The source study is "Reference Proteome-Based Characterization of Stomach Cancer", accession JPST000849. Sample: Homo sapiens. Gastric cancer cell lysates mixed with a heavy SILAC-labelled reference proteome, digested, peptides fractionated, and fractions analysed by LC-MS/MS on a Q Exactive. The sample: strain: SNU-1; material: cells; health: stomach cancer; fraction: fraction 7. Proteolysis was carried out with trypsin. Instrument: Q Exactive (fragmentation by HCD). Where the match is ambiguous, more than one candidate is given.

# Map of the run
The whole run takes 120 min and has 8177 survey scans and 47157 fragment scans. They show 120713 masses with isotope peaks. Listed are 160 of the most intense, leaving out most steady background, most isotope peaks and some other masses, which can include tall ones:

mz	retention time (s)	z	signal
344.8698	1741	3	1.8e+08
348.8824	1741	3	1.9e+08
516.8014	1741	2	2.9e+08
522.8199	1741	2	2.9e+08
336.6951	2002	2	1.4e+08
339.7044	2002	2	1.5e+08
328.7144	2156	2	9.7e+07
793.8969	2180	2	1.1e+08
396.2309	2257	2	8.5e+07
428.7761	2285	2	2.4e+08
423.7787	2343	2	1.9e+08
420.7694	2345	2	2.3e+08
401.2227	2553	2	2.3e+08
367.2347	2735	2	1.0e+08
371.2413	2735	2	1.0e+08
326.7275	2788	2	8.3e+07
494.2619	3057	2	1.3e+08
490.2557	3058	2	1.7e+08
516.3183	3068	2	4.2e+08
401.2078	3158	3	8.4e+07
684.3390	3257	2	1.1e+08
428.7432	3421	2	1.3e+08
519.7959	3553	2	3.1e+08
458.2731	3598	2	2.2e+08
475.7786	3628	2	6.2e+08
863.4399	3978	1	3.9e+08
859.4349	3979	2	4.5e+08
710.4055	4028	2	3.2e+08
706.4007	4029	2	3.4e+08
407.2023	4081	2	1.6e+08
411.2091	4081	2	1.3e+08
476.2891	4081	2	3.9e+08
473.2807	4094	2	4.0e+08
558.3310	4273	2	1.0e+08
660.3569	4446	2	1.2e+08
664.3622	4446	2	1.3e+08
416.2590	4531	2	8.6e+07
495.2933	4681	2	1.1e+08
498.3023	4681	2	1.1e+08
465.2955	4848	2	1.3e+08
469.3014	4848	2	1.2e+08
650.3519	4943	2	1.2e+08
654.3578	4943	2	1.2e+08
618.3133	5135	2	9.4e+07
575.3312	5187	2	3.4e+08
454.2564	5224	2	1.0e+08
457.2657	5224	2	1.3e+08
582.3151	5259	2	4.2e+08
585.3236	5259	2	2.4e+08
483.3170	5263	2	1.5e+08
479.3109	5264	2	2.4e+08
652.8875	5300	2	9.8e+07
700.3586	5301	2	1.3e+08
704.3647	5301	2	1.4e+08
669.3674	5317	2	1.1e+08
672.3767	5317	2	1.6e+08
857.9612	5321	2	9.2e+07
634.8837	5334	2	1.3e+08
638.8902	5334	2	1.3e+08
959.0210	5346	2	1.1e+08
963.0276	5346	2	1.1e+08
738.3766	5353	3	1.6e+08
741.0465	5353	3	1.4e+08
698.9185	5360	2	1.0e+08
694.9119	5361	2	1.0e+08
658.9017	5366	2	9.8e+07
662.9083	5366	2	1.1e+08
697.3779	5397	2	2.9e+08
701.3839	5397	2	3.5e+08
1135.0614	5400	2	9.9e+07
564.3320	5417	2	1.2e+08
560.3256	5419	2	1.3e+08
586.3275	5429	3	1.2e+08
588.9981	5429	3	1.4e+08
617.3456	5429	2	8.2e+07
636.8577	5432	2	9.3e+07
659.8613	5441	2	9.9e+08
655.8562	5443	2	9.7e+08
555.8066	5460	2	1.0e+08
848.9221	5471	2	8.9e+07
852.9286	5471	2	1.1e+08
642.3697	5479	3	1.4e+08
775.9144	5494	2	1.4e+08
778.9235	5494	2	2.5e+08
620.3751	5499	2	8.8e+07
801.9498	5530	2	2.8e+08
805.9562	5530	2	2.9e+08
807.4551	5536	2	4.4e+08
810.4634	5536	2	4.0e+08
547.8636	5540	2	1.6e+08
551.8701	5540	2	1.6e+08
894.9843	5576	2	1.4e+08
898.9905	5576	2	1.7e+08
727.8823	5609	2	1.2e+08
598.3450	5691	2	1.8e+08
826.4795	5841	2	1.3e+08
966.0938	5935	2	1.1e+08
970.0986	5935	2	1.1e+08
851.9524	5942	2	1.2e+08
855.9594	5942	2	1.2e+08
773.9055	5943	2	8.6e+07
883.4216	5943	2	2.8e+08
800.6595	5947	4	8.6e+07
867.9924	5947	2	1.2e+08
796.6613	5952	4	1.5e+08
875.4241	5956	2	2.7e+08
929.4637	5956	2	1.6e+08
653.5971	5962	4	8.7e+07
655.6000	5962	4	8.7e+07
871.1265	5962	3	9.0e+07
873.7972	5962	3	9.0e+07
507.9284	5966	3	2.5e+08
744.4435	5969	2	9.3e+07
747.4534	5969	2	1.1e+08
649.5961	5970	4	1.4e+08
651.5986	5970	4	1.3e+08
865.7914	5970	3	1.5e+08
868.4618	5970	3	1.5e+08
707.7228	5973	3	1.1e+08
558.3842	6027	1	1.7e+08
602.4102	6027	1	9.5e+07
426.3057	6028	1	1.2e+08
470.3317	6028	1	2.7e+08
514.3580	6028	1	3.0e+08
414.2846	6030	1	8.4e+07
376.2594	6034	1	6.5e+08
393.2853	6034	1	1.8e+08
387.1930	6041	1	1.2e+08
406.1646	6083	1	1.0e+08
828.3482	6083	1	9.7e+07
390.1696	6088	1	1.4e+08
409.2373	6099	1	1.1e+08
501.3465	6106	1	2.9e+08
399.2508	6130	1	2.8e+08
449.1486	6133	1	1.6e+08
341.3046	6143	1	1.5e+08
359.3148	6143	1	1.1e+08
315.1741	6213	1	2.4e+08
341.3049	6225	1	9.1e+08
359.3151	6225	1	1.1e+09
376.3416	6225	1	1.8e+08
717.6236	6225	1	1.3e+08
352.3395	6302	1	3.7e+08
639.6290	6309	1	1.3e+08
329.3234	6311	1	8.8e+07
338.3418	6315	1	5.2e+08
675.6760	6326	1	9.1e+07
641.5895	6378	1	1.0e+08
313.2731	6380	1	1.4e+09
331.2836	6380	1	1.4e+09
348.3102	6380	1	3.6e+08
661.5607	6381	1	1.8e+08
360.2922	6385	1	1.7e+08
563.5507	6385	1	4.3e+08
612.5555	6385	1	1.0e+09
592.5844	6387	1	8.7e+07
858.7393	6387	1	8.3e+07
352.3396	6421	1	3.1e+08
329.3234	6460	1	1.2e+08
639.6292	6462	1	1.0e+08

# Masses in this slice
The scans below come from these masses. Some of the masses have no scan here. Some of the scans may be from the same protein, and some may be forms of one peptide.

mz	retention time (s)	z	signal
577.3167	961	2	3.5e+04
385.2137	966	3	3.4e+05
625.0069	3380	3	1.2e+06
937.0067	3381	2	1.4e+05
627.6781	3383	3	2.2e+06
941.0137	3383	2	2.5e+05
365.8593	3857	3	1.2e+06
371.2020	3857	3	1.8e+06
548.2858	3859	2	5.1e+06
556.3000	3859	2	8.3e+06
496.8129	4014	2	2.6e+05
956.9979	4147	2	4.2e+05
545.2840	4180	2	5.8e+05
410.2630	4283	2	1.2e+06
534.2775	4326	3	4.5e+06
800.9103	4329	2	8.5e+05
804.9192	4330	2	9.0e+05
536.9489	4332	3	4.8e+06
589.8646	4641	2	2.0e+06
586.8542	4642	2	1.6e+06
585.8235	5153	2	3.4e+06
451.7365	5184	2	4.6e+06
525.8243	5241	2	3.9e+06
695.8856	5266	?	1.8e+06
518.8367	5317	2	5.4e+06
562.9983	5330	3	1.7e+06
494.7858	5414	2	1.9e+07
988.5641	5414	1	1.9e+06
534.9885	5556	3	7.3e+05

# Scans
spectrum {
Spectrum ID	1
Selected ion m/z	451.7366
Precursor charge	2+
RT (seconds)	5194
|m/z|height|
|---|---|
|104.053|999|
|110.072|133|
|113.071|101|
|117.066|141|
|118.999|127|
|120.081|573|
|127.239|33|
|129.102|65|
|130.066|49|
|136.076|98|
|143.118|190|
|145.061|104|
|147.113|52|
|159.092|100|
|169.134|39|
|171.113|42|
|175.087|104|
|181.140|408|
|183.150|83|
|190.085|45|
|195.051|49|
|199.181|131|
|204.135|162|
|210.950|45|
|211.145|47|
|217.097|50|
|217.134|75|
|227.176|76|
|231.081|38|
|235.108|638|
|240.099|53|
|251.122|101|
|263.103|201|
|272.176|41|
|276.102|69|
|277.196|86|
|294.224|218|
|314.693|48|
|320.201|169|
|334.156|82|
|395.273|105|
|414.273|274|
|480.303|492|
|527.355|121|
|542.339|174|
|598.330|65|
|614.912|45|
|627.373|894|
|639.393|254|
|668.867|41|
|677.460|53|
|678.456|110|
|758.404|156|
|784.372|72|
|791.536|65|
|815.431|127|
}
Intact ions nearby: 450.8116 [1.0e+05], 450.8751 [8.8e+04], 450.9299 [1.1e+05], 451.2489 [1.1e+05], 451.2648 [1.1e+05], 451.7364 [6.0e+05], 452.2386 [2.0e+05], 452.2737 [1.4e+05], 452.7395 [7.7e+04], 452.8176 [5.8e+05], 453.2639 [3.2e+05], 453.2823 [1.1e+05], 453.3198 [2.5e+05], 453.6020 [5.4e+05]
Proposed peptides:
  SGMFWLR(+6): almost certain
Source protein: Cytochrome b-c1 complex subunit 1, mitochondrial (UQCRC1, P31930)
Fragment annotation: y(1) at 181.140 | y(2) at 294.224 | y(3) at 480.303 | y(4) at 627.373 | y(6) at 815.431 | b(2) at 145.061 | b(3) at 276.102 | y(2)-NH3 at 277.196 | a(2) at 117.066 | int(FW) at 334.156 | imm(M) at 104.053 | imm(F) at 120.081 | imm(W) at 159.092

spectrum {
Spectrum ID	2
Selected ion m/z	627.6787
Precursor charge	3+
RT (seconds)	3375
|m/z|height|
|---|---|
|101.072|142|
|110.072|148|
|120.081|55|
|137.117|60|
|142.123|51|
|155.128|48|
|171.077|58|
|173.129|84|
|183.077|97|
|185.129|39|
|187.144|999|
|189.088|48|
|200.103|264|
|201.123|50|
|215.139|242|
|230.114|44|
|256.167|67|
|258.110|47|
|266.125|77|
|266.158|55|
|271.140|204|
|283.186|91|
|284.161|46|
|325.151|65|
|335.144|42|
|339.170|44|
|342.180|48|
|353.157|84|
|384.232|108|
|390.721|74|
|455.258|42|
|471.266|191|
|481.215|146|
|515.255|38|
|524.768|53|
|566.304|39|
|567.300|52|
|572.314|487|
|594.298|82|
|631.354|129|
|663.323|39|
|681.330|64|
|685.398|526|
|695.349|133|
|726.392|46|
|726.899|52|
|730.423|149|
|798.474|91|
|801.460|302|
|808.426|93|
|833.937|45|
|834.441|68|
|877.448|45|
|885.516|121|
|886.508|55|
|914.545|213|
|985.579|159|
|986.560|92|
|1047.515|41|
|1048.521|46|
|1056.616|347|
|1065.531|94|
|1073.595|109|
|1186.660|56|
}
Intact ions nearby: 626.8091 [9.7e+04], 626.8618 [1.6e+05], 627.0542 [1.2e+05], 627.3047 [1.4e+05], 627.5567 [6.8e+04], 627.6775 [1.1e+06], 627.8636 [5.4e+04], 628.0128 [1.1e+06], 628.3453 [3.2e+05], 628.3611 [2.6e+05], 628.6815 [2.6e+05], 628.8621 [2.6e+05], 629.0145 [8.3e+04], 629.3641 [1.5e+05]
Proposed peptides:
  TISQHQISTSIITSTQK(+8): almost certain
Source protein: NADH-ubiquinone oxidoreductase chain 5 (MT-ND5, P03915)
Fragment annotation: y(1) at 155.128 | y(2) at 283.186 | y(3) at 384.232 | y(4) at 471.266 | y(5) at 572.314 | y(6) at 685.398 | y(7) at 798.474 | y(8) at 885.516 | y(9) at 986.560 | y(10) at 1073.595 | y(11) at 1186.660 | y(13)^2 at 726.392 | y(15)^2 at 833.937 | b(2) at 215.139 | b(6) at 695.349 | b(7) at 808.426 | y(1)-H2O at 137.117 | y(2)-NH3 at 266.158 | b(3)-H2O at 284.161 | b(6)-H2O^2 at 339.170 | b(8)-H2O at 877.448 | b(10)-H2O at 1065.531 | a(2) at 187.144 | int(ST-H2O) at 171.077 | int(IS-CO) at 173.129 | int(ST) at 189.088 | int(IS) at 201.123 | int(TQ) at 230.114 | int(QH) at 266.125 | int(SQH-H2O) at 335.144 | int(SQH) at 353.157 | int(SQHQ) at 481.215 | imm(Q) at 101.072 | imm(H) at 110.072 | y(13)^2+i at 726.899 | y(15)^2+i at 834.441

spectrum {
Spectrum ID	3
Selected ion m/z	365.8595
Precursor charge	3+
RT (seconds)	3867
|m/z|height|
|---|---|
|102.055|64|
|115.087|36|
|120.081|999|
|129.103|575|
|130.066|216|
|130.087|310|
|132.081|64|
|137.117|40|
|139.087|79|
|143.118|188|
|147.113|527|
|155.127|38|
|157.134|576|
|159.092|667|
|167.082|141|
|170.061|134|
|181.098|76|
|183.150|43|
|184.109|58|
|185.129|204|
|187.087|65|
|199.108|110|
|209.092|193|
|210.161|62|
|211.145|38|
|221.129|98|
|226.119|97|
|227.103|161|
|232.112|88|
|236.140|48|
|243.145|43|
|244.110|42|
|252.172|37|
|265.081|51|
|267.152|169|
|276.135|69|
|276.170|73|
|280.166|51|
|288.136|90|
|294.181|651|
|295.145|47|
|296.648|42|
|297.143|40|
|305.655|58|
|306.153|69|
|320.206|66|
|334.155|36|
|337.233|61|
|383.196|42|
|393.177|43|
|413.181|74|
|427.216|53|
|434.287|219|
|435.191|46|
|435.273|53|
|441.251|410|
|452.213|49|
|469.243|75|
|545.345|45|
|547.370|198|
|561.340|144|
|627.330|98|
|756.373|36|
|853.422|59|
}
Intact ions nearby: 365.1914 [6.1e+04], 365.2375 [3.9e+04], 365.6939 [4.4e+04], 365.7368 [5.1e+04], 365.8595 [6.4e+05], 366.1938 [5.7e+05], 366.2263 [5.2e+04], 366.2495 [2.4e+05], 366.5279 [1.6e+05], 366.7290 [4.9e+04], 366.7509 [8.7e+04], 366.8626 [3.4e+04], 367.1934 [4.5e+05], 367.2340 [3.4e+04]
Proposed peptides:
  NKPEWFFK: almost certain
Source protein: Glutathione S-transferase omega-1 (GSTO1, P78417)
Fragment annotation: y(1) at 147.113 | y(2) at 294.181 | y(3) at 441.251 | y(3)^2 at 221.129 | y(4) at 627.330 | y(5) at 756.373 | y(6) at 853.422 | y(6)^2 at 427.216 | b(2) at 243.145 | b(4) at 469.243 | y(1)-H2O at 129.103 | y(1)-NH3 at 130.087 | y(2)-H2O at 276.170 | y(4)-NH3^2 at 305.655 | b(2)-NH3 at 226.119 | b(4)-NH3 at 452.213 | int(PE-CO) at 199.108 | int(PE-H2O) at 209.092 | int(PE) at 227.103 | int(FF-CO) at 267.152 | int(FF) at 295.145 | int(WF) at 334.155 | int(PEW) at 413.181 | imm(E) at 102.055 | imm(F) at 120.081 | imm(W) at 159.092

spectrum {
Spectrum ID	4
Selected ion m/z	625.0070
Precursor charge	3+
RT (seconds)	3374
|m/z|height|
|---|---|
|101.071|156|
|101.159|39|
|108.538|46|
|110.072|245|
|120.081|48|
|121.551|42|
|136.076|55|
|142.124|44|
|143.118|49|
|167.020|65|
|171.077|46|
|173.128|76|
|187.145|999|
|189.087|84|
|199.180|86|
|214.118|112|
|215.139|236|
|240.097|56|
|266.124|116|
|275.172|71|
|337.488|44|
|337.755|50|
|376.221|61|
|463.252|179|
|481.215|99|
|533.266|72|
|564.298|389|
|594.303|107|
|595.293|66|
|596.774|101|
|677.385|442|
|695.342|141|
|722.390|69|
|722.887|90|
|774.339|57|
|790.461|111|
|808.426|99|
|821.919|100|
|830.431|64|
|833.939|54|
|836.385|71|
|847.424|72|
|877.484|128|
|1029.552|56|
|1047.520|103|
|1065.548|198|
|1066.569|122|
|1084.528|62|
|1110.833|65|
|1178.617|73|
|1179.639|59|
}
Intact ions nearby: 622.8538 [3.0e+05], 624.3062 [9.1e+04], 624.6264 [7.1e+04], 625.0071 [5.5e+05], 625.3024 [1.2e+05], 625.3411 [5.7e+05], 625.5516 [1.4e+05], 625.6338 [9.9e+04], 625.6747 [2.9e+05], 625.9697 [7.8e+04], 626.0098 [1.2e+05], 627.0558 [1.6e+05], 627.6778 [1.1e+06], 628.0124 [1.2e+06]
Compared with scan 2, this peptide measures about 8.02 Da lighter. Recurring here: scan 2's b(2), b(6) and b(7). Shifted by that mass: that scan's y(2) to 275.172, y(3) to 376.221, y(4) to 463.252, y(5) to 564.298, y(6) to 677.385.
Proposed peptides:
  TISQHQISTSIITSTQK: almost certain
Source protein: NADH-ubiquinone oxidoreductase chain 5 (MT-ND5, P03915)
Fragment annotation: y(2) at 275.172 | y(3) at 376.221 | y(4) at 463.252 | y(5) at 564.298 | y(6) at 677.385 | y(7) at 790.461 | y(8) at 877.484 | y(13)^2 at 722.390 | b(2) at 215.139 | b(6) at 695.342 | b(7) at 808.426 | b(10)-H2O at 1065.548 | b(10)-H2O^2 at 533.266 | b(11)-H2O at 1178.617 | a(2) at 187.145 | int(ST-H2O) at 171.077 | int(ST) at 189.087 | int(QH) at 266.124 | int(SQHQ) at 481.215 | imm(Q) at 101.071 | imm(H) at 110.072 | y(13)^2+i at 722.887

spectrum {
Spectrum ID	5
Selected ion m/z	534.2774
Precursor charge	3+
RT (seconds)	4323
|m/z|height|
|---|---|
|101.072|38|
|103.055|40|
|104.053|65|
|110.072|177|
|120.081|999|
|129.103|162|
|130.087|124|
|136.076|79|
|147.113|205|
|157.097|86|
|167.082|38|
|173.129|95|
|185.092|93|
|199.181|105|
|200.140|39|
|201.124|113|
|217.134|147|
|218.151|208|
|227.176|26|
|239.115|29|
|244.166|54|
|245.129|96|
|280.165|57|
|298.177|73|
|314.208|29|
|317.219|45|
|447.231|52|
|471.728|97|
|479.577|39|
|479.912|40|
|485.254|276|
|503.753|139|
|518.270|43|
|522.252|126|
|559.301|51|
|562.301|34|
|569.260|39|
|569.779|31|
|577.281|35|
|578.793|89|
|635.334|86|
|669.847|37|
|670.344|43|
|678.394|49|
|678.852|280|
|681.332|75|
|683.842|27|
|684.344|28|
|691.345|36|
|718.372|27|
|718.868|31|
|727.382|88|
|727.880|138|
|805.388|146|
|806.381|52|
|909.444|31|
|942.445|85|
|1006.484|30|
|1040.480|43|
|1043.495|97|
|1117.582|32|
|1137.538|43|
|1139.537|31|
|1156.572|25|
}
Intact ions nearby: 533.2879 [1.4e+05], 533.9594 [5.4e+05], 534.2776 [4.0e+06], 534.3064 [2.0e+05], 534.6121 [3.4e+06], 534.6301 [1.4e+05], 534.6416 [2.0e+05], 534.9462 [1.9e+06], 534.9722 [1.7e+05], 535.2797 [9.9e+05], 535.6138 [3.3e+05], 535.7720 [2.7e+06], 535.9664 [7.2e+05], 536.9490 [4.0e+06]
Proposed peptides:
  FPSLLTHNENMVAK: almost certain
Source protein: Large ribosomal subunit protein uL1 (RPL10A, P62906)
Fragment annotation: y(1) at 147.113 | y(2) at 218.151 | y(3) at 317.219 | y(5) at 562.301 | y(6) at 691.345 | y(7) at 805.388 | y(8) at 942.445 | y(8)^2 at 471.728 | y(9) at 1043.495 | y(9)^2 at 522.252 | y(10) at 1156.572 | y(10)^2 at 578.793 | y(11)^2 at 635.334 | y(12)^2 at 678.852 | y(13)^2 at 727.382 | y(13)^3 at 485.254 | b(2) at 245.129 | b(10)^2 at 577.281 | y(1)-H2O at 129.103 | y(1)-NH3 at 130.087 | y(2)-H2O at 200.140 | y(2)-NH3 at 201.124 | y(12)-H2O^2 at 669.847 | y(12)-NH3^2 at 670.344 | y(13)-H2O^2 at 718.372 | y(13)-NH3^2 at 718.868 | b(8)-NH3^2 at 447.231 | a(2) at 217.134 | int(PS-CO) at 157.097 | int(PS-H2O) at 167.082 | int(PS) at 185.092 | int(LL-CO) at 199.181 | int(LL) at 227.176 | int(TH) at 239.115 | int(PSL-H2O) at 280.165 | int(PSL) at 298.177 | int(SLL) at 314.208 | imm(M) at 104.053 | imm(H) at 110.072 | imm(F) at 120.081 | y(13)^2+i at 727.880

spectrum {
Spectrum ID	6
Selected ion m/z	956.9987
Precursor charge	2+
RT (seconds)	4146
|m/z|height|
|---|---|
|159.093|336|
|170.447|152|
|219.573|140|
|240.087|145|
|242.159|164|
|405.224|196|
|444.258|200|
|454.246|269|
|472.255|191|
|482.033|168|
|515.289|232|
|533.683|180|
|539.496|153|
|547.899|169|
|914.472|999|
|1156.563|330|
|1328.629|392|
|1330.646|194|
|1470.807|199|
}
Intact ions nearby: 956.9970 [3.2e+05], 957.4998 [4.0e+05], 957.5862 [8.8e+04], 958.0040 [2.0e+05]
Proposed peptides:
  LAWTLTANQPSSQATTSK(+8): highly likely
Source protein: Gamma-tubulin complex component 3 (TUBGCP3, Q96CW5)
Fragment annotation: y(2) at 242.159 | y(4) at 444.258 | y(5) at 515.289 | y(9) at 914.472 | y(11) at 1156.563 | y(13) at 1328.629 | b(4) at 472.255 | b(4)-H2O at 454.246 | imm(W) at 159.093

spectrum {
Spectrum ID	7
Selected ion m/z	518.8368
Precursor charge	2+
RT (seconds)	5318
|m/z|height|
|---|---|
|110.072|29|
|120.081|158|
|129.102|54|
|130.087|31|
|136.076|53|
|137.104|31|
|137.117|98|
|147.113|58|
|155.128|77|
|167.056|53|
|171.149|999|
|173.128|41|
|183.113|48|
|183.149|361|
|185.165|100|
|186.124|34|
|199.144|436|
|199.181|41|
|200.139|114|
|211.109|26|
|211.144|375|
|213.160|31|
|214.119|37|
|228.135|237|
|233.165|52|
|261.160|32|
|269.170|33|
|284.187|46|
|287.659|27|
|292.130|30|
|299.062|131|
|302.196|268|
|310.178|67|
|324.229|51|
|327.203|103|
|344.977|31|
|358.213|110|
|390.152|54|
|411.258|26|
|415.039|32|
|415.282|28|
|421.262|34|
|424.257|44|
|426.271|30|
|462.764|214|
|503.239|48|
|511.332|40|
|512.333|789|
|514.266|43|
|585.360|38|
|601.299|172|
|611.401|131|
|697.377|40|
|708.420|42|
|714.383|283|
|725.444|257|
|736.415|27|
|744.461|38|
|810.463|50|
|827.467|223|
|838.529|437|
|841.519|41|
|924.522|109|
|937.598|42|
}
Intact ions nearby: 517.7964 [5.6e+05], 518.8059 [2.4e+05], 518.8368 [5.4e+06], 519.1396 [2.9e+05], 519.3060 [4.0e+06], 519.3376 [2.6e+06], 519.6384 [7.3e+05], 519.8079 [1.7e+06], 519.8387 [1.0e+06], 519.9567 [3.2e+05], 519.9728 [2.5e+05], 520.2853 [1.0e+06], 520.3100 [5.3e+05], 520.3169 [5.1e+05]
Proposed peptides:
  VVINVPIFK(+8): almost certain
Source protein: Glutamate--cysteine ligase catalytic subunit (GCLC, P48506)
Fragment annotation: y(1) at 155.128 | y(2) at 302.196 | y(3) at 415.282 | y(4) at 512.333 | y(5) at 611.401 | y(6) at 725.444 | y(7) at 838.529 | y(8) at 937.598 | b(2) at 199.144 | b(4) at 426.271 | y(1)-H2O at 137.117 | y(2)-H2O at 284.187 | y(6)-NH3 at 708.420 | y(7)-NH3^2 at 411.258 | a(2) at 171.149 | int(PI-CO) at 183.149 | int(VI-CO) at 185.165 | int(NV-CO) at 186.124 | int(IN-CO) at 200.139 | int(PI) at 211.144 | int(VI) at 213.160 | int(NV) at 214.119 | int(IN) at 228.135 | int(IF-CO) at 233.165 | int(IF) at 261.160 | int(VIN) at 327.203 | int(PIF) at 358.213 | int(INVP) at 424.257 | imm(F) at 120.081

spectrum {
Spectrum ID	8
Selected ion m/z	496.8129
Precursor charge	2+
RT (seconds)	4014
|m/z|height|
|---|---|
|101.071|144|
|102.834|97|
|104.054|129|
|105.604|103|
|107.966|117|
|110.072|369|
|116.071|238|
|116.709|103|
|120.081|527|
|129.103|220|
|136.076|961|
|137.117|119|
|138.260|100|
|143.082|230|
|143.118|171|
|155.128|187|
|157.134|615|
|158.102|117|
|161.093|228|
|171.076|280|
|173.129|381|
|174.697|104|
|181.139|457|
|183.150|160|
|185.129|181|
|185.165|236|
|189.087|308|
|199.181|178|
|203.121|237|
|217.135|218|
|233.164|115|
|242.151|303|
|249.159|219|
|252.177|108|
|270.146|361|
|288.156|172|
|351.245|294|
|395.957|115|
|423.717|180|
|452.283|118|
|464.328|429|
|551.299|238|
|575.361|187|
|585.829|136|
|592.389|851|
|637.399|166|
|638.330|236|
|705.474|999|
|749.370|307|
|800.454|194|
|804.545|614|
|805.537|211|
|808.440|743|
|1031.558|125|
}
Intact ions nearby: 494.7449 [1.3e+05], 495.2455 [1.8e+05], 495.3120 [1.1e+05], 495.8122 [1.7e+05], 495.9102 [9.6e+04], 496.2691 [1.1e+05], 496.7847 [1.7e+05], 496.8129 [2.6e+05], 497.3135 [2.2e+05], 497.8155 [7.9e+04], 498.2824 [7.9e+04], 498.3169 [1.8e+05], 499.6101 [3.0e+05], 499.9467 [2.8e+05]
Proposed peptides:
  STVLQLGIR(+6): almost certain
Source protein: Serine/threonine-protein kinase VRK2 (VRK2, Q86Y07)
Fragment annotation: y(1) at 181.139 | y(3) at 351.245 | y(4) at 464.328 | y(5) at 592.389 | y(6) at 705.474 | y(7) at 804.545 | b(2) at 189.087 | b(3) at 288.156 | y(5)-NH3 at 575.361 | b(2)-H2O at 171.076 | b(3)-H2O at 270.146 | a(2) at 161.093 | imm(Q) at 101.071

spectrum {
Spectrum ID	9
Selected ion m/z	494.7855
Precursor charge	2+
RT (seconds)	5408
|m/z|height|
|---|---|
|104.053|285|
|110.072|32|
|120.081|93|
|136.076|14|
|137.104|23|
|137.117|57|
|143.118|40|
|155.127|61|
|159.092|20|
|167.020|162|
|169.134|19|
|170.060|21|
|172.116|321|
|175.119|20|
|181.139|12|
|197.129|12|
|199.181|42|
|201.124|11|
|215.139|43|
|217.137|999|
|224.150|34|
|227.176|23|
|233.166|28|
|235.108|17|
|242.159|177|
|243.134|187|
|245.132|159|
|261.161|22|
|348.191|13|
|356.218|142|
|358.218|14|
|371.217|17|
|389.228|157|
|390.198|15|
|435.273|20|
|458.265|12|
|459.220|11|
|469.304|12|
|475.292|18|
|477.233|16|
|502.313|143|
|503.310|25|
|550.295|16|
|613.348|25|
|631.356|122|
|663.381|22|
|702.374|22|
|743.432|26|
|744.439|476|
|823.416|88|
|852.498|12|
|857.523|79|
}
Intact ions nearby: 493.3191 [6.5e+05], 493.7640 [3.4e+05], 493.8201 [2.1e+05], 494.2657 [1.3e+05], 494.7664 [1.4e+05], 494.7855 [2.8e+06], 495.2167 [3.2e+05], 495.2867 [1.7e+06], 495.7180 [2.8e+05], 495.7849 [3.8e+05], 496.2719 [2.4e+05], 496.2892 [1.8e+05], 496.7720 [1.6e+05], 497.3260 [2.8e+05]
Proposed peptides:
  MILELFSK(+8): almost certain
Source protein: Glutathione S-transferase omega-1 (GSTO1, P78417)
Fragment annotation: y(1) at 155.127 | y(2) at 242.159 | y(3) at 389.228 | y(4) at 502.313 | y(5) at 631.356 | y(6) at 744.439 | y(7) at 857.523 | b(2) at 245.132 | b(3) at 358.218 | y(1)-H2O at 137.117 | y(2)-H2O at 224.150 | y(3)-H2O at 371.217 | y(5)-H2O at 613.348 | a(2) at 217.137 | int(IL-CO) at 199.181 | int(LE-CO) at 215.139 | int(IL) at 227.176 | int(LF-CO) at 233.166 | int(FS) at 235.108 | int(LE) at 243.134 | int(LF) at 261.161 | int(LFS) at 348.191 | int(ILE) at 356.218 | int(ILEL) at 469.304 | int(ELFS) at 477.233 | imm(M) at 104.053 | imm(F) at 120.081

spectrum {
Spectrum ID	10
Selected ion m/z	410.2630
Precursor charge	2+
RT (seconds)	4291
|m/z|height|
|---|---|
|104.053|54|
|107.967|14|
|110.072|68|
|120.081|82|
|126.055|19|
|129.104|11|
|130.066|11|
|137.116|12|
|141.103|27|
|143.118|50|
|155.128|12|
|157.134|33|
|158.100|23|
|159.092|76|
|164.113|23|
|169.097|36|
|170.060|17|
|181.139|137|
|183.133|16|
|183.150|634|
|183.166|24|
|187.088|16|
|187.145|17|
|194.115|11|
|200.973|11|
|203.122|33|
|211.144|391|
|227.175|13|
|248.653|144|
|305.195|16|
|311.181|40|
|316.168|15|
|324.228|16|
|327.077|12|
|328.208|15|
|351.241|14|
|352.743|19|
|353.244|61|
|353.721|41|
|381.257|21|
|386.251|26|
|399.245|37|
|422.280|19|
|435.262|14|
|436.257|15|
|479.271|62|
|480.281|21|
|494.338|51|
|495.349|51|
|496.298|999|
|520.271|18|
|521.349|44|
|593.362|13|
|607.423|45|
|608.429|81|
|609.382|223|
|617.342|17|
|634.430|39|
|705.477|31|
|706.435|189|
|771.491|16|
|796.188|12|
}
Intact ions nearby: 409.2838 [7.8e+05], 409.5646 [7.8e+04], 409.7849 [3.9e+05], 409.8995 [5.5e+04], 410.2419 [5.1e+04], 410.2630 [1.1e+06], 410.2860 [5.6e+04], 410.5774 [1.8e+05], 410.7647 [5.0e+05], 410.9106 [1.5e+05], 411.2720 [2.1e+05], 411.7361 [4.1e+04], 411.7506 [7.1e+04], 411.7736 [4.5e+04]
Proposed peptides:
  LPLPAFR(+6): almost certain
Source protein: Rab-like protein 6 (RABL6, Q3YEC7)
Fragment annotation: y(1) at 181.139 | y(2) at 328.208 | y(3) at 399.245 | y(4) at 496.298 | y(4)^2 at 248.653 | y(5) at 609.382 | y(5)^2 at 305.195 | y(6) at 706.435 | y(6)^2 at 353.721 | b(2) at 211.144 | b(3) at 324.228 | y(1)-NH3 at 164.113 | y(2)-NH3 at 311.181 | y(4)-NH3 at 479.271 | a(2) at 183.150 | int(PA-CO) at 141.103 | int(PA) at 169.097 | int(PAF) at 316.168 | imm(F) at 120.081

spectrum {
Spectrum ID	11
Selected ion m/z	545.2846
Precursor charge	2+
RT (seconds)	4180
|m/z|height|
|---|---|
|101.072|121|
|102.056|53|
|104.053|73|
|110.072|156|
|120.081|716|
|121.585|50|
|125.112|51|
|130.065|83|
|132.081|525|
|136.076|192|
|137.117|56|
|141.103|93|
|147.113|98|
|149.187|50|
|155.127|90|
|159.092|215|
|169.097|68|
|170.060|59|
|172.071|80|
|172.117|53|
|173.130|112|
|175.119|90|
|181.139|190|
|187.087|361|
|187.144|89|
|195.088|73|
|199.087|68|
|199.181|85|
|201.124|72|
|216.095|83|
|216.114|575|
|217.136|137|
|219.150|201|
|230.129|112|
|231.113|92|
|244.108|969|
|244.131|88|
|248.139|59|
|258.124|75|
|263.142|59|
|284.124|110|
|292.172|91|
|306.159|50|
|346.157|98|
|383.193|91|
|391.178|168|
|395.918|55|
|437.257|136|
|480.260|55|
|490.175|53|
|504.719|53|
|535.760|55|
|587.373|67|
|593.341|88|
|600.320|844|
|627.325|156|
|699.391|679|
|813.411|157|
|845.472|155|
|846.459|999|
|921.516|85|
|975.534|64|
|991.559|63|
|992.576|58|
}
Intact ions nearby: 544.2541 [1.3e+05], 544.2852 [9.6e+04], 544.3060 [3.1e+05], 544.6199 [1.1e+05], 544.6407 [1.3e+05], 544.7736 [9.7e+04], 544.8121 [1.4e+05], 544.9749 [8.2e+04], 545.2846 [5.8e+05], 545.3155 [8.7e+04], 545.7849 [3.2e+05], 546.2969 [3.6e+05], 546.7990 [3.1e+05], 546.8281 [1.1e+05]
Proposed peptides:
  GWFVYQQR(+6): almost certain
Source protein: Insulin-degrading enzyme (IDE, P14735)
Fragment annotation: y(1) at 181.139 | y(3) at 437.257 | y(4) at 600.320 | y(5) at 699.391 | y(6) at 846.459 | b(2) at 244.108 | b(3) at 391.178 | y(2)-NH3 at 292.172 | a(2) at 216.114 | int(VY) at 263.142 | imm(Q) at 101.072 | imm(F) at 120.081 | imm(Y) at 136.076 | imm(W) at 159.092

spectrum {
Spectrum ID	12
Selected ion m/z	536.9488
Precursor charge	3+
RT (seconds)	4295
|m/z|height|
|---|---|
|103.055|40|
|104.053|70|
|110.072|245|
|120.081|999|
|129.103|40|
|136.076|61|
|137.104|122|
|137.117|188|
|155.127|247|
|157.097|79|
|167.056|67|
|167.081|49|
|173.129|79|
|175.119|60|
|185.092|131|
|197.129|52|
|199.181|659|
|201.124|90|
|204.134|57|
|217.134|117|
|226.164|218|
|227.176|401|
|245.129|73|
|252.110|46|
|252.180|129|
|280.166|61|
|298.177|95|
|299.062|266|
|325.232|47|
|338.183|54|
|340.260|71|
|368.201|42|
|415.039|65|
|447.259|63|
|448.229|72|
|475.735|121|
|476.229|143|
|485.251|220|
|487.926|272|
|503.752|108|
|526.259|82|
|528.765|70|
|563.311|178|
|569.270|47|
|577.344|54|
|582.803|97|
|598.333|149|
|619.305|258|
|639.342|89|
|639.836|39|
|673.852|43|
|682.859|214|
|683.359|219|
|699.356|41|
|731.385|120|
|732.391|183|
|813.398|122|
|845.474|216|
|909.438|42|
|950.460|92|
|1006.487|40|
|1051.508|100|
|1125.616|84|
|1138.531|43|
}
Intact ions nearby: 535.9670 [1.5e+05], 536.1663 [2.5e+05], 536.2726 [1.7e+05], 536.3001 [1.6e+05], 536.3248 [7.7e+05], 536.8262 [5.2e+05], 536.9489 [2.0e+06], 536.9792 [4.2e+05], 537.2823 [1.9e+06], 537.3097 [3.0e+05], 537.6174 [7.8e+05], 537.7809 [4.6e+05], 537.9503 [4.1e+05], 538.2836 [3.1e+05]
Compared with scan 5, the neutral mass is about 8.01 Da heavier. Shared peaks include scan 5's b(2). Moved by the same mass: scan 5's y(1) to 155.127, y(2) to 226.164, y(3) to 325.232, y(6) to 699.356, y(7) to 813.398.
Proposed peptides:
  FPSLLTHNENMVAK(+8): almost certain
Source protein: Large ribosomal subunit protein uL1 (RPL10A, P62906)
Fragment annotation: y(1) at 155.127 | y(2) at 226.164 | y(3) at 325.232 | y(6) at 699.356 | y(7) at 813.398 | y(8) at 950.460 | y(8)^2 at 475.735 | y(9) at 1051.508 | y(9)^2 at 526.259 | y(10)^2 at 582.803 | y(11)^2 at 639.342 | y(12)^2 at 682.859 | y(13)^2 at 731.385 | y(13)^3 at 487.926 | b(2) at 245.129 | y(1)-H2O at 137.117 | y(12)-H2O^2 at 673.852 | a(2) at 217.134 | int(PSL-H2O) at 280.166 | int(PSL) at 298.177 | imm(M) at 104.053 | imm(H) at 110.072 | imm(F) at 120.081 | y(12)^2+i at 683.359

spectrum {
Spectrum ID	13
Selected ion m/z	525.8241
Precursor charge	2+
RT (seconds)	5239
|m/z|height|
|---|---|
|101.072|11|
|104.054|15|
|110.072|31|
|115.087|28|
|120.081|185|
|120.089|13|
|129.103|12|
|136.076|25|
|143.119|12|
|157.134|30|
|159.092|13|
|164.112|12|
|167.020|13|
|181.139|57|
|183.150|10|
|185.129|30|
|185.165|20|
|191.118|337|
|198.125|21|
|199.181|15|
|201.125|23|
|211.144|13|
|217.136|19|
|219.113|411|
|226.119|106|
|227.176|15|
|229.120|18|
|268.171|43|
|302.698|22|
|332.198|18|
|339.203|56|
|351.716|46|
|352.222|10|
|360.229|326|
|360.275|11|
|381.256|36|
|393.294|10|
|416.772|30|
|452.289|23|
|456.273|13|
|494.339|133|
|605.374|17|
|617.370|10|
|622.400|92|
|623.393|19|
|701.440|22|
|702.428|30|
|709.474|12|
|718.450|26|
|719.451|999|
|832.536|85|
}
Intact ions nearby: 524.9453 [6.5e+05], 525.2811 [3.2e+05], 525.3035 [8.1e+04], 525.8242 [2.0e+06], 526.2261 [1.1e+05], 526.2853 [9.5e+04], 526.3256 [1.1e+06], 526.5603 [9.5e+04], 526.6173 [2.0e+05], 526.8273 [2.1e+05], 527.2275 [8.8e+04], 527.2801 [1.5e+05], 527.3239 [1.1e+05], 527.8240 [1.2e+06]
Proposed peptides:
  AFIPQLLSR(+6): almost certain
Source protein: Insulin-degrading enzyme (IDE, P14735)
Fragment annotation: y(1) at 181.139 | y(2) at 268.171 | y(3) at 381.256 | y(4) at 494.339 | y(5) at 622.400 | y(6) at 719.451 | y(6)^2 at 360.229 | y(7) at 832.536 | y(7)^2 at 416.772 | b(2) at 219.113 | b(3) at 332.198 | y(1)-NH3 at 164.112 | y(5)-NH3 at 605.374 | y(5)-H2O^2 at 302.698 | y(6)-H2O at 701.440 | y(6)-NH3 at 702.428 | y(6)-NH3^2 at 351.716 | a(2) at 191.118 | int(IP-CO) at 183.150 | int(PQ-CO) at 198.125 | int(LL-CO) at 199.181 | int(LS) at 201.125 | int(IP) at 211.144 | int(PQ) at 226.119 | int(LL) at 227.176 | int(IPQ) at 339.203 | int(IPQL) at 452.289 | imm(Q) at 101.072 | imm(F) at 120.081

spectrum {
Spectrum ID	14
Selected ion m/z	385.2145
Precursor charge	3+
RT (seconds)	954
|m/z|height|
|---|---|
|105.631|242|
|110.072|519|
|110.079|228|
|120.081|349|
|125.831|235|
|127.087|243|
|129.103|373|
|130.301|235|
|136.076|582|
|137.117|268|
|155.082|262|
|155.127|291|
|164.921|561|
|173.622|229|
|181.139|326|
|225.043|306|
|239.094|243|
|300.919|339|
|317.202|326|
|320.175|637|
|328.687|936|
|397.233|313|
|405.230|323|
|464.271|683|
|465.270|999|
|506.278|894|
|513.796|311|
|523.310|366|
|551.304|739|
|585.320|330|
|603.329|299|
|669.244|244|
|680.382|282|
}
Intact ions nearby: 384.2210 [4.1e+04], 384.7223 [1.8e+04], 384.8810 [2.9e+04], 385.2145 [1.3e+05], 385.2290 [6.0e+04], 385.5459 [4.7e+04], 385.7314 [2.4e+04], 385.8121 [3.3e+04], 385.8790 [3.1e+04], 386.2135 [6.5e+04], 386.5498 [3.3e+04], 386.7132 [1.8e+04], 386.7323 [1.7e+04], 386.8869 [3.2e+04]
Proposed peptides:
  R(+6)PGFSPTSHR(+6): almost certain
Source protein: General transcription factor 3C polypeptide 2 (GTF3C2, Q8WUA4)
Fragment annotation: y(1) at 181.139 | y(3) at 405.230 | y(4) at 506.278 | y(5) at 603.329 | b(3) at 317.202 | b(4) at 464.271 | b(5) at 551.304 | y(5)-H2O at 585.320 | a(5) at 523.310 | imm(H) at 110.072 | imm(F) at 120.081

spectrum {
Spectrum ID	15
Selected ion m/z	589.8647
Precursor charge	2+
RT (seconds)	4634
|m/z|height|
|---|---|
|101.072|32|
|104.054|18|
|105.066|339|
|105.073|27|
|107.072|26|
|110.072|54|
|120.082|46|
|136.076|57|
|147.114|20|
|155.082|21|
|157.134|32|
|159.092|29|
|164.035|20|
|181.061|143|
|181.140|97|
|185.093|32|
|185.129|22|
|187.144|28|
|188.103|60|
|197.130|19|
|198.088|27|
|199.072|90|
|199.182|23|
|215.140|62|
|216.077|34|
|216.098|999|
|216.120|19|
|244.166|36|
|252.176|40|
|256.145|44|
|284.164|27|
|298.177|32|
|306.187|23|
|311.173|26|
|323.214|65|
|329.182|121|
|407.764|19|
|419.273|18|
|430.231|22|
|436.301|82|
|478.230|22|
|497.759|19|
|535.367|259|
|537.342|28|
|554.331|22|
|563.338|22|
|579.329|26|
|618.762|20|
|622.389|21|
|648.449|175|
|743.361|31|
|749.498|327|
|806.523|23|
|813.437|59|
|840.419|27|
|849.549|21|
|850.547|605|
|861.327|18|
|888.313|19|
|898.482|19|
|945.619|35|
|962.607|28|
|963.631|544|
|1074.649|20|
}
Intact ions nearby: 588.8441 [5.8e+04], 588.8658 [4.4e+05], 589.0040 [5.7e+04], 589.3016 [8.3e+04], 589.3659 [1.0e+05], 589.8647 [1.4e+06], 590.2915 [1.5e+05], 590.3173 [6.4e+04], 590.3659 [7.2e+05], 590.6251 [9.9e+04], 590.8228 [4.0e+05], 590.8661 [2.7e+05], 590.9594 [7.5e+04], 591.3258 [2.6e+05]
Proposed peptides:
  SQLTTIVLAAR(+6): almost certain
Source protein: Putative divalent cation/proton antiporter TMEM165 (TMEM165, Q9HC07)
Fragment annotation: y(1) at 181.140 | y(2) at 252.176 | y(3) at 323.214 | y(4) at 436.301 | y(5) at 535.367 | y(6) at 648.449 | y(7) at 749.498 | y(8) at 850.547 | y(9) at 963.631 | b(2) at 216.098 | b(3) at 329.182 | b(4) at 430.231 | y(3)-NH3 at 306.187 | y(4)-NH3 at 419.273 | y(9)-H2O at 945.619 | y(10)-H2O^2 at 537.342 | b(2)-H2O at 198.088 | b(2)-NH3 at 199.072 | b(3)-H2O at 311.173 | a(2) at 188.103 | int(LA-CO) at 157.134 | int(LA) at 185.129 | int(LT-CO) at 187.144 | int(LT-H2O) at 197.130 | int(LT) at 215.140 | imm(Q) at 101.072

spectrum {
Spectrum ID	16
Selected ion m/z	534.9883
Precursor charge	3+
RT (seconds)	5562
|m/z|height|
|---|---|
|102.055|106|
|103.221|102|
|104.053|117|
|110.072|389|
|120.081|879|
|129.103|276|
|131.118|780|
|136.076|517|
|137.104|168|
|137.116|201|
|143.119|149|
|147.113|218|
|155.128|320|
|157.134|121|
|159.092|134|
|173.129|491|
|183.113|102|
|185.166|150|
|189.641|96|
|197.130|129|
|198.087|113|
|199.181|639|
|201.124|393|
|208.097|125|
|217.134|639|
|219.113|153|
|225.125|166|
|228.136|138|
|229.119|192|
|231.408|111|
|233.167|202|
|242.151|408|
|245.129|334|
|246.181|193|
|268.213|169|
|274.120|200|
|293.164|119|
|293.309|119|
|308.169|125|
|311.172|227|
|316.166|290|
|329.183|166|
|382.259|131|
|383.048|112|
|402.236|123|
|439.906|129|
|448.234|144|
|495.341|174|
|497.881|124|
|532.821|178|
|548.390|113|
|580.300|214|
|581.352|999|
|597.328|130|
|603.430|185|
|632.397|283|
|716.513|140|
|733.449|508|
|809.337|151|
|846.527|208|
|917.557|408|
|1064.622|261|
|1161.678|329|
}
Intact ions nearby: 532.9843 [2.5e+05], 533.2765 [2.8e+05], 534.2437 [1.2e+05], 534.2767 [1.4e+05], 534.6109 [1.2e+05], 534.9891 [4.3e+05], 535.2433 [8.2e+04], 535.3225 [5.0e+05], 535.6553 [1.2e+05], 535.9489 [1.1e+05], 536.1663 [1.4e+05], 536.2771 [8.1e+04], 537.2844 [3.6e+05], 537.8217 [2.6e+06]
Proposed peptides:
  LQSLPFALTHLNLK(+8): almost certain
Source protein: Protein scribble homolog (SCRIB, Q14160)
Fragment annotation: y(1) at 155.128 | y(2) at 268.213 | y(3) at 382.259 | y(4) at 495.341 | y(5) at 632.397 | y(6) at 733.449 | y(7) at 846.527 | y(8) at 917.557 | y(9) at 1064.622 | y(9)^2 at 532.821 | y(10) at 1161.678 | y(10)^2 at 581.352 | b(2) at 242.151 | b(3) at 329.183 | y(1)-H2O at 137.116 | b(2)-NH3 at 225.125 | b(3)-H2O at 311.172 | int(PFA) at 316.166 | imm(H) at 110.072 | imm(F) at 120.081

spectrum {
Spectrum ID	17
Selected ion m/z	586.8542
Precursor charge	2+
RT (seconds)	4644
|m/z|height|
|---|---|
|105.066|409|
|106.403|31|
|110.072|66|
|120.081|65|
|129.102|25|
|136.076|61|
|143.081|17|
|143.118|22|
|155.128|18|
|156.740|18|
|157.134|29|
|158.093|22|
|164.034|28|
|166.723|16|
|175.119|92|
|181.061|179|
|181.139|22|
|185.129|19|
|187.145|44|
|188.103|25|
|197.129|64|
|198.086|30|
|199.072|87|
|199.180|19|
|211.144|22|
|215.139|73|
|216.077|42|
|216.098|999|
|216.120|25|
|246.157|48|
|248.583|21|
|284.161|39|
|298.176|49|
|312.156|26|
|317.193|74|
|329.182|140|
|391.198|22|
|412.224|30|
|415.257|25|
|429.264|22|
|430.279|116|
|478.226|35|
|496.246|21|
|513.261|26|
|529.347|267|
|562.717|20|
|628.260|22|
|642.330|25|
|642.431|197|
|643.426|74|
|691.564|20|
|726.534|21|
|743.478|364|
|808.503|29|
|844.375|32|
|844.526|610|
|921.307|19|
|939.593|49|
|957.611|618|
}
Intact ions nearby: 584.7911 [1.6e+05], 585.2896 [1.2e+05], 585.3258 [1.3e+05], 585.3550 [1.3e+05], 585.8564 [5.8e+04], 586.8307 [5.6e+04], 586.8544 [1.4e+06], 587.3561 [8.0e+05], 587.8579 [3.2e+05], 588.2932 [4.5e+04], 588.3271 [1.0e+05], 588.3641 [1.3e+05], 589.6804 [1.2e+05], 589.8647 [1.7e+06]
Against scan 15, the neutral mass is about 6.02 Da lighter. The peaks in common include that scan's b(2) and b(3). Shifted by that mass: that scan's y(1) to 175.119, y(2) to 246.157, y(3) to 317.193, y(4) to 430.279, y(5) to 529.347.
Proposed peptides:
  SQLTTIVLAAR: almost certain
Source protein: Putative divalent cation/proton antiporter TMEM165 (TMEM165, Q9HC07)
Fragment annotation: y(1) at 175.119 | y(2) at 246.157 | y(3) at 317.193 | y(4) at 430.279 | y(5) at 529.347 | y(6) at 642.431 | y(7) at 743.478 | y(8) at 844.526 | y(9) at 957.611 | b(2) at 216.098 | b(3) at 329.182 | y(1)-NH3 at 158.093 | y(9)-H2O at 939.593 | b(2)-H2O at 198.086 | b(2)-NH3 at 199.072 | b(3)-NH3 at 312.156 | b(4)-H2O at 412.224 | a(2) at 188.103 | int(AA) at 143.081 | int(LA-CO) at 157.134 | int(LA) at 185.129 | int(LT-CO) at 187.145 | int(LT-H2O) at 197.129 | int(LT) at 215.139 | int(TTIV) at 415.257

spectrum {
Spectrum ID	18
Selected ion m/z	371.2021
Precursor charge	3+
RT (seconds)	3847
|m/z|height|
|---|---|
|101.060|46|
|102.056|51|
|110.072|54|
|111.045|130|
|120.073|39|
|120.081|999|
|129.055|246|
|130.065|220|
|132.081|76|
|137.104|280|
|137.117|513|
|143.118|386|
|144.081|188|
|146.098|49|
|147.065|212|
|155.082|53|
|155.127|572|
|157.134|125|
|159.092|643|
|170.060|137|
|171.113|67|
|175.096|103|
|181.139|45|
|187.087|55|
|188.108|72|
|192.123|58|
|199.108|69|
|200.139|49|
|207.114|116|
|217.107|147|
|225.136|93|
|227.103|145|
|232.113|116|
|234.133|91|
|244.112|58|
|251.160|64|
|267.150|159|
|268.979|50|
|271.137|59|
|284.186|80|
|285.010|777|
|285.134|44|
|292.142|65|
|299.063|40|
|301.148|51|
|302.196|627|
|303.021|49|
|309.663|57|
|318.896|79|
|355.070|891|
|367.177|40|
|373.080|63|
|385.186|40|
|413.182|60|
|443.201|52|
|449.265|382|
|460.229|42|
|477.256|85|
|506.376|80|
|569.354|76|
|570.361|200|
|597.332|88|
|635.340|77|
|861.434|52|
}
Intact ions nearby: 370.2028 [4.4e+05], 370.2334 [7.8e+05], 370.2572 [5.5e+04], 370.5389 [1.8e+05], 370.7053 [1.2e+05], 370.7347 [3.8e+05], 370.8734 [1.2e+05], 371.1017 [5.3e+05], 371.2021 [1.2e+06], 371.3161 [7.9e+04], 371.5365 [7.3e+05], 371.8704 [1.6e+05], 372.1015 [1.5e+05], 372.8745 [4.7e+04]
Proposed peptides:
  NK(+8)PEWFFK(+8): almost certain
Source protein: Glutathione S-transferase omega-1 (GSTO1, P78417)
Fragment annotation: y(1) at 155.127 | y(2) at 302.196 | y(3) at 449.265 | y(3)^2 at 225.136 | y(4) at 635.340 | y(6) at 861.434 | b(2) at 251.160 | b(4) at 477.256 | y(1)-H2O at 137.117 | y(2)-H2O at 284.186 | y(4)-NH3^2 at 309.663 | b(2)-NH3 at 234.133 | b(4)-NH3 at 460.229 | int(PEW) at 413.182 | imm(E) at 102.056 | imm(F) at 120.081 | imm(W) at 159.092

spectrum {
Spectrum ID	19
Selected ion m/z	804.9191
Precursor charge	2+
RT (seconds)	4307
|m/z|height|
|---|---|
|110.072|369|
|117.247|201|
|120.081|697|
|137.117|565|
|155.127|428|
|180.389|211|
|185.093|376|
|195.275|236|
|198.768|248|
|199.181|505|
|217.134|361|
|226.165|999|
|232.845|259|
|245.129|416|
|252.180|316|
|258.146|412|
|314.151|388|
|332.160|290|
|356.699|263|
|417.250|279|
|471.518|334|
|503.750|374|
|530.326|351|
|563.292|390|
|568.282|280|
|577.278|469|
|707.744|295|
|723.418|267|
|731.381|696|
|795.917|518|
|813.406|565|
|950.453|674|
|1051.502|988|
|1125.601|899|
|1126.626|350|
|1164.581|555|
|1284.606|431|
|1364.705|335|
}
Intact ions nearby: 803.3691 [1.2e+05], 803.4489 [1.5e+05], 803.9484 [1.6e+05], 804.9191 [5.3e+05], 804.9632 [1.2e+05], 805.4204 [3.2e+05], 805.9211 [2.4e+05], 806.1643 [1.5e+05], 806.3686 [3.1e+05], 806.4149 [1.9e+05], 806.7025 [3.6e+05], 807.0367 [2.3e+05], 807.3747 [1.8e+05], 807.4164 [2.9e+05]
The same neutral mass as scan 12, at another charge and at about the same time. The peaks in common include that scan's b(2), y(1), y(2), y(7), y(8), y(9) and y(13)^2.
Proposed peptides:
  FPSLLTHNENMVAK(+8): almost certain
Source protein: Large ribosomal subunit protein uL1 (RPL10A, P62906)
Fragment annotation: y(1) at 155.127 | y(2) at 226.165 | y(7) at 813.406 | y(8) at 950.453 | y(9) at 1051.502 | y(10) at 1164.581 | y(12) at 1364.705 | y(13)^2 at 731.381 | b(2) at 245.129 | b(3) at 332.160 | b(10)^2 at 577.278 | b(11) at 1284.606 | y(1)-H2O at 137.117 | b(3)-H2O at 314.151 | b(10)-H2O^2 at 568.282 | a(2) at 217.134 | parent-H2O^2 at 795.917 | int(PS) at 185.093 | imm(H) at 110.072 | imm(F) at 120.081

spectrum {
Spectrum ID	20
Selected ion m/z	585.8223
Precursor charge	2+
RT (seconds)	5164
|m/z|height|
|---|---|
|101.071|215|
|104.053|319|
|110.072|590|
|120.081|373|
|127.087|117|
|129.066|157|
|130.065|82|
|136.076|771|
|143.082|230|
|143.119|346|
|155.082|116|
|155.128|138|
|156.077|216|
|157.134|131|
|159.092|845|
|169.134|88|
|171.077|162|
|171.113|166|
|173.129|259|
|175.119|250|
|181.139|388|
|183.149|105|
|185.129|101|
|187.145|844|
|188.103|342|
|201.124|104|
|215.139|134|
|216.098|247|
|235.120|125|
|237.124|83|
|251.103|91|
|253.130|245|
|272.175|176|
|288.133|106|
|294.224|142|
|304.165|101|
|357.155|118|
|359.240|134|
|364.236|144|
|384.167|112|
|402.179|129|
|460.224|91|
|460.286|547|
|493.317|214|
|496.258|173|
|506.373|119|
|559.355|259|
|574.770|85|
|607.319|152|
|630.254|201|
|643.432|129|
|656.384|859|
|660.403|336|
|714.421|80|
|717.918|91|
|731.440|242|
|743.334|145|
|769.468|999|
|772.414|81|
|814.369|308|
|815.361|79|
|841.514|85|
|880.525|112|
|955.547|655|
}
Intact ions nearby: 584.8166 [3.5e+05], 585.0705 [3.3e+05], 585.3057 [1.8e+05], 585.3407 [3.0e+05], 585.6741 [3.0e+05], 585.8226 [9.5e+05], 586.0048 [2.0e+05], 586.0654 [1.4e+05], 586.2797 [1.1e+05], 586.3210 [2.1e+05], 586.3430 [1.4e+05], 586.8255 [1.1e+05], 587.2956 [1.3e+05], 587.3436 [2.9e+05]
Proposed peptides:
  NTWLYQALR(+6): almost certain
Source protein: C-terminal-binding protein 2 (CTBP2, P56545)
Fragment annotation: y(1) at 181.139 | y(2) at 294.224 | y(4) at 493.317 | y(5) at 656.384 | y(6) at 769.468 | y(7) at 955.547 | b(2) at 216.098 | b(3) at 402.179 | b(3)-H2O at 384.167 | a(2) at 188.103 | imm(Q) at 101.071 | imm(Y) at 136.076 | imm(W) at 159.092

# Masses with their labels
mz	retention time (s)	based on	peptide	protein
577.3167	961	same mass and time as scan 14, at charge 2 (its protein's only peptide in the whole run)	R(+6)PGFSPTSHR(+6)	GTF3C2 (rests on one peptide)
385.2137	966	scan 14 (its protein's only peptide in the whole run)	R(+6)PGFSPTSHR(+6)	GTF3C2 (rests on one peptide)
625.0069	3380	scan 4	TISQHQISTSIITSTQK	MT-ND5
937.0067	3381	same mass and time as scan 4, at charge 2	TISQHQISTSIITSTQK	MT-ND5
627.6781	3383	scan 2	TISQHQISTSIITSTQK(+8)	MT-ND5
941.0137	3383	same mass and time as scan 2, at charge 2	TISQHQISTSIITSTQK(+8)	MT-ND5
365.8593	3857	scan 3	NKPEWFFK	GSTO1
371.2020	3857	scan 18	NK(+8)PEWFFK(+8)	GSTO1
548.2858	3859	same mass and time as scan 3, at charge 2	NKPEWFFK	GSTO1
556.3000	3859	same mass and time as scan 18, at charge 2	NK(+8)PEWFFK(+8)	GSTO1
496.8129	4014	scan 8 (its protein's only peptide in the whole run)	STVLQLGIR(+6)	VRK2 (rests on one peptide)
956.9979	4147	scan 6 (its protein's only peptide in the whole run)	LAWTLTANQPSSQATTSK(+8)	TUBGCP3 (rests on one peptide)
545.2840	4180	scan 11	GWFVYQQR(+6)	IDE
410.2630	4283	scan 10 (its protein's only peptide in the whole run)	LPLPAFR(+6)	RABL6 (rests on one peptide)
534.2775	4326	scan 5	FPSLLTHNENMVAK	RPL10A
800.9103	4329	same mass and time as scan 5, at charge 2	FPSLLTHNENMVAK	RPL10A
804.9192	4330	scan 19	FPSLLTHNENMVAK(+8)	RPL10A
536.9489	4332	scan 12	FPSLLTHNENMVAK(+8)	RPL10A
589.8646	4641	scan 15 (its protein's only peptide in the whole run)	SQLTTIVLAAR(+6)	TMEM165 (rests on one peptide)
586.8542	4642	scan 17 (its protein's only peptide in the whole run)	SQLTTIVLAAR	TMEM165 (rests on one peptide)
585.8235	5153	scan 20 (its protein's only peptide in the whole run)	NTWLYQALR(+6)	CTBP2 (rests on one peptide)
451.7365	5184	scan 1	SGMFWLR(+6)	UQCRC1
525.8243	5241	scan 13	AFIPQLLSR(+6)	IDE
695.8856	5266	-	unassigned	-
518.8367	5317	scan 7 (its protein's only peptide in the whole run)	VVINVPIFK(+8)	GCLC (rests on one peptide)
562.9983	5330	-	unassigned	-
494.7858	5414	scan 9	MILELFSK(+8)	GSTO1
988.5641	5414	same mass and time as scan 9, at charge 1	MILELFSK(+8)	GSTO1
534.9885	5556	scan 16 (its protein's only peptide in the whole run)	LQSLPFALTHLNLK(+8)	SCRIB (rests on one peptide)

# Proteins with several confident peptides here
- Scans 3, 9 and 18: 2 peptides of Glutathione S-transferase omega-1 (GSTO1, P78417). These scans cover residues 58-65 and 115-122 of its 241 residues.
- Scans 11 and 13: 2 peptides of Insulin-degrading enzyme (IDE, P14735). These scans cover residues 714-722 and 775-782 of its 1019 residues.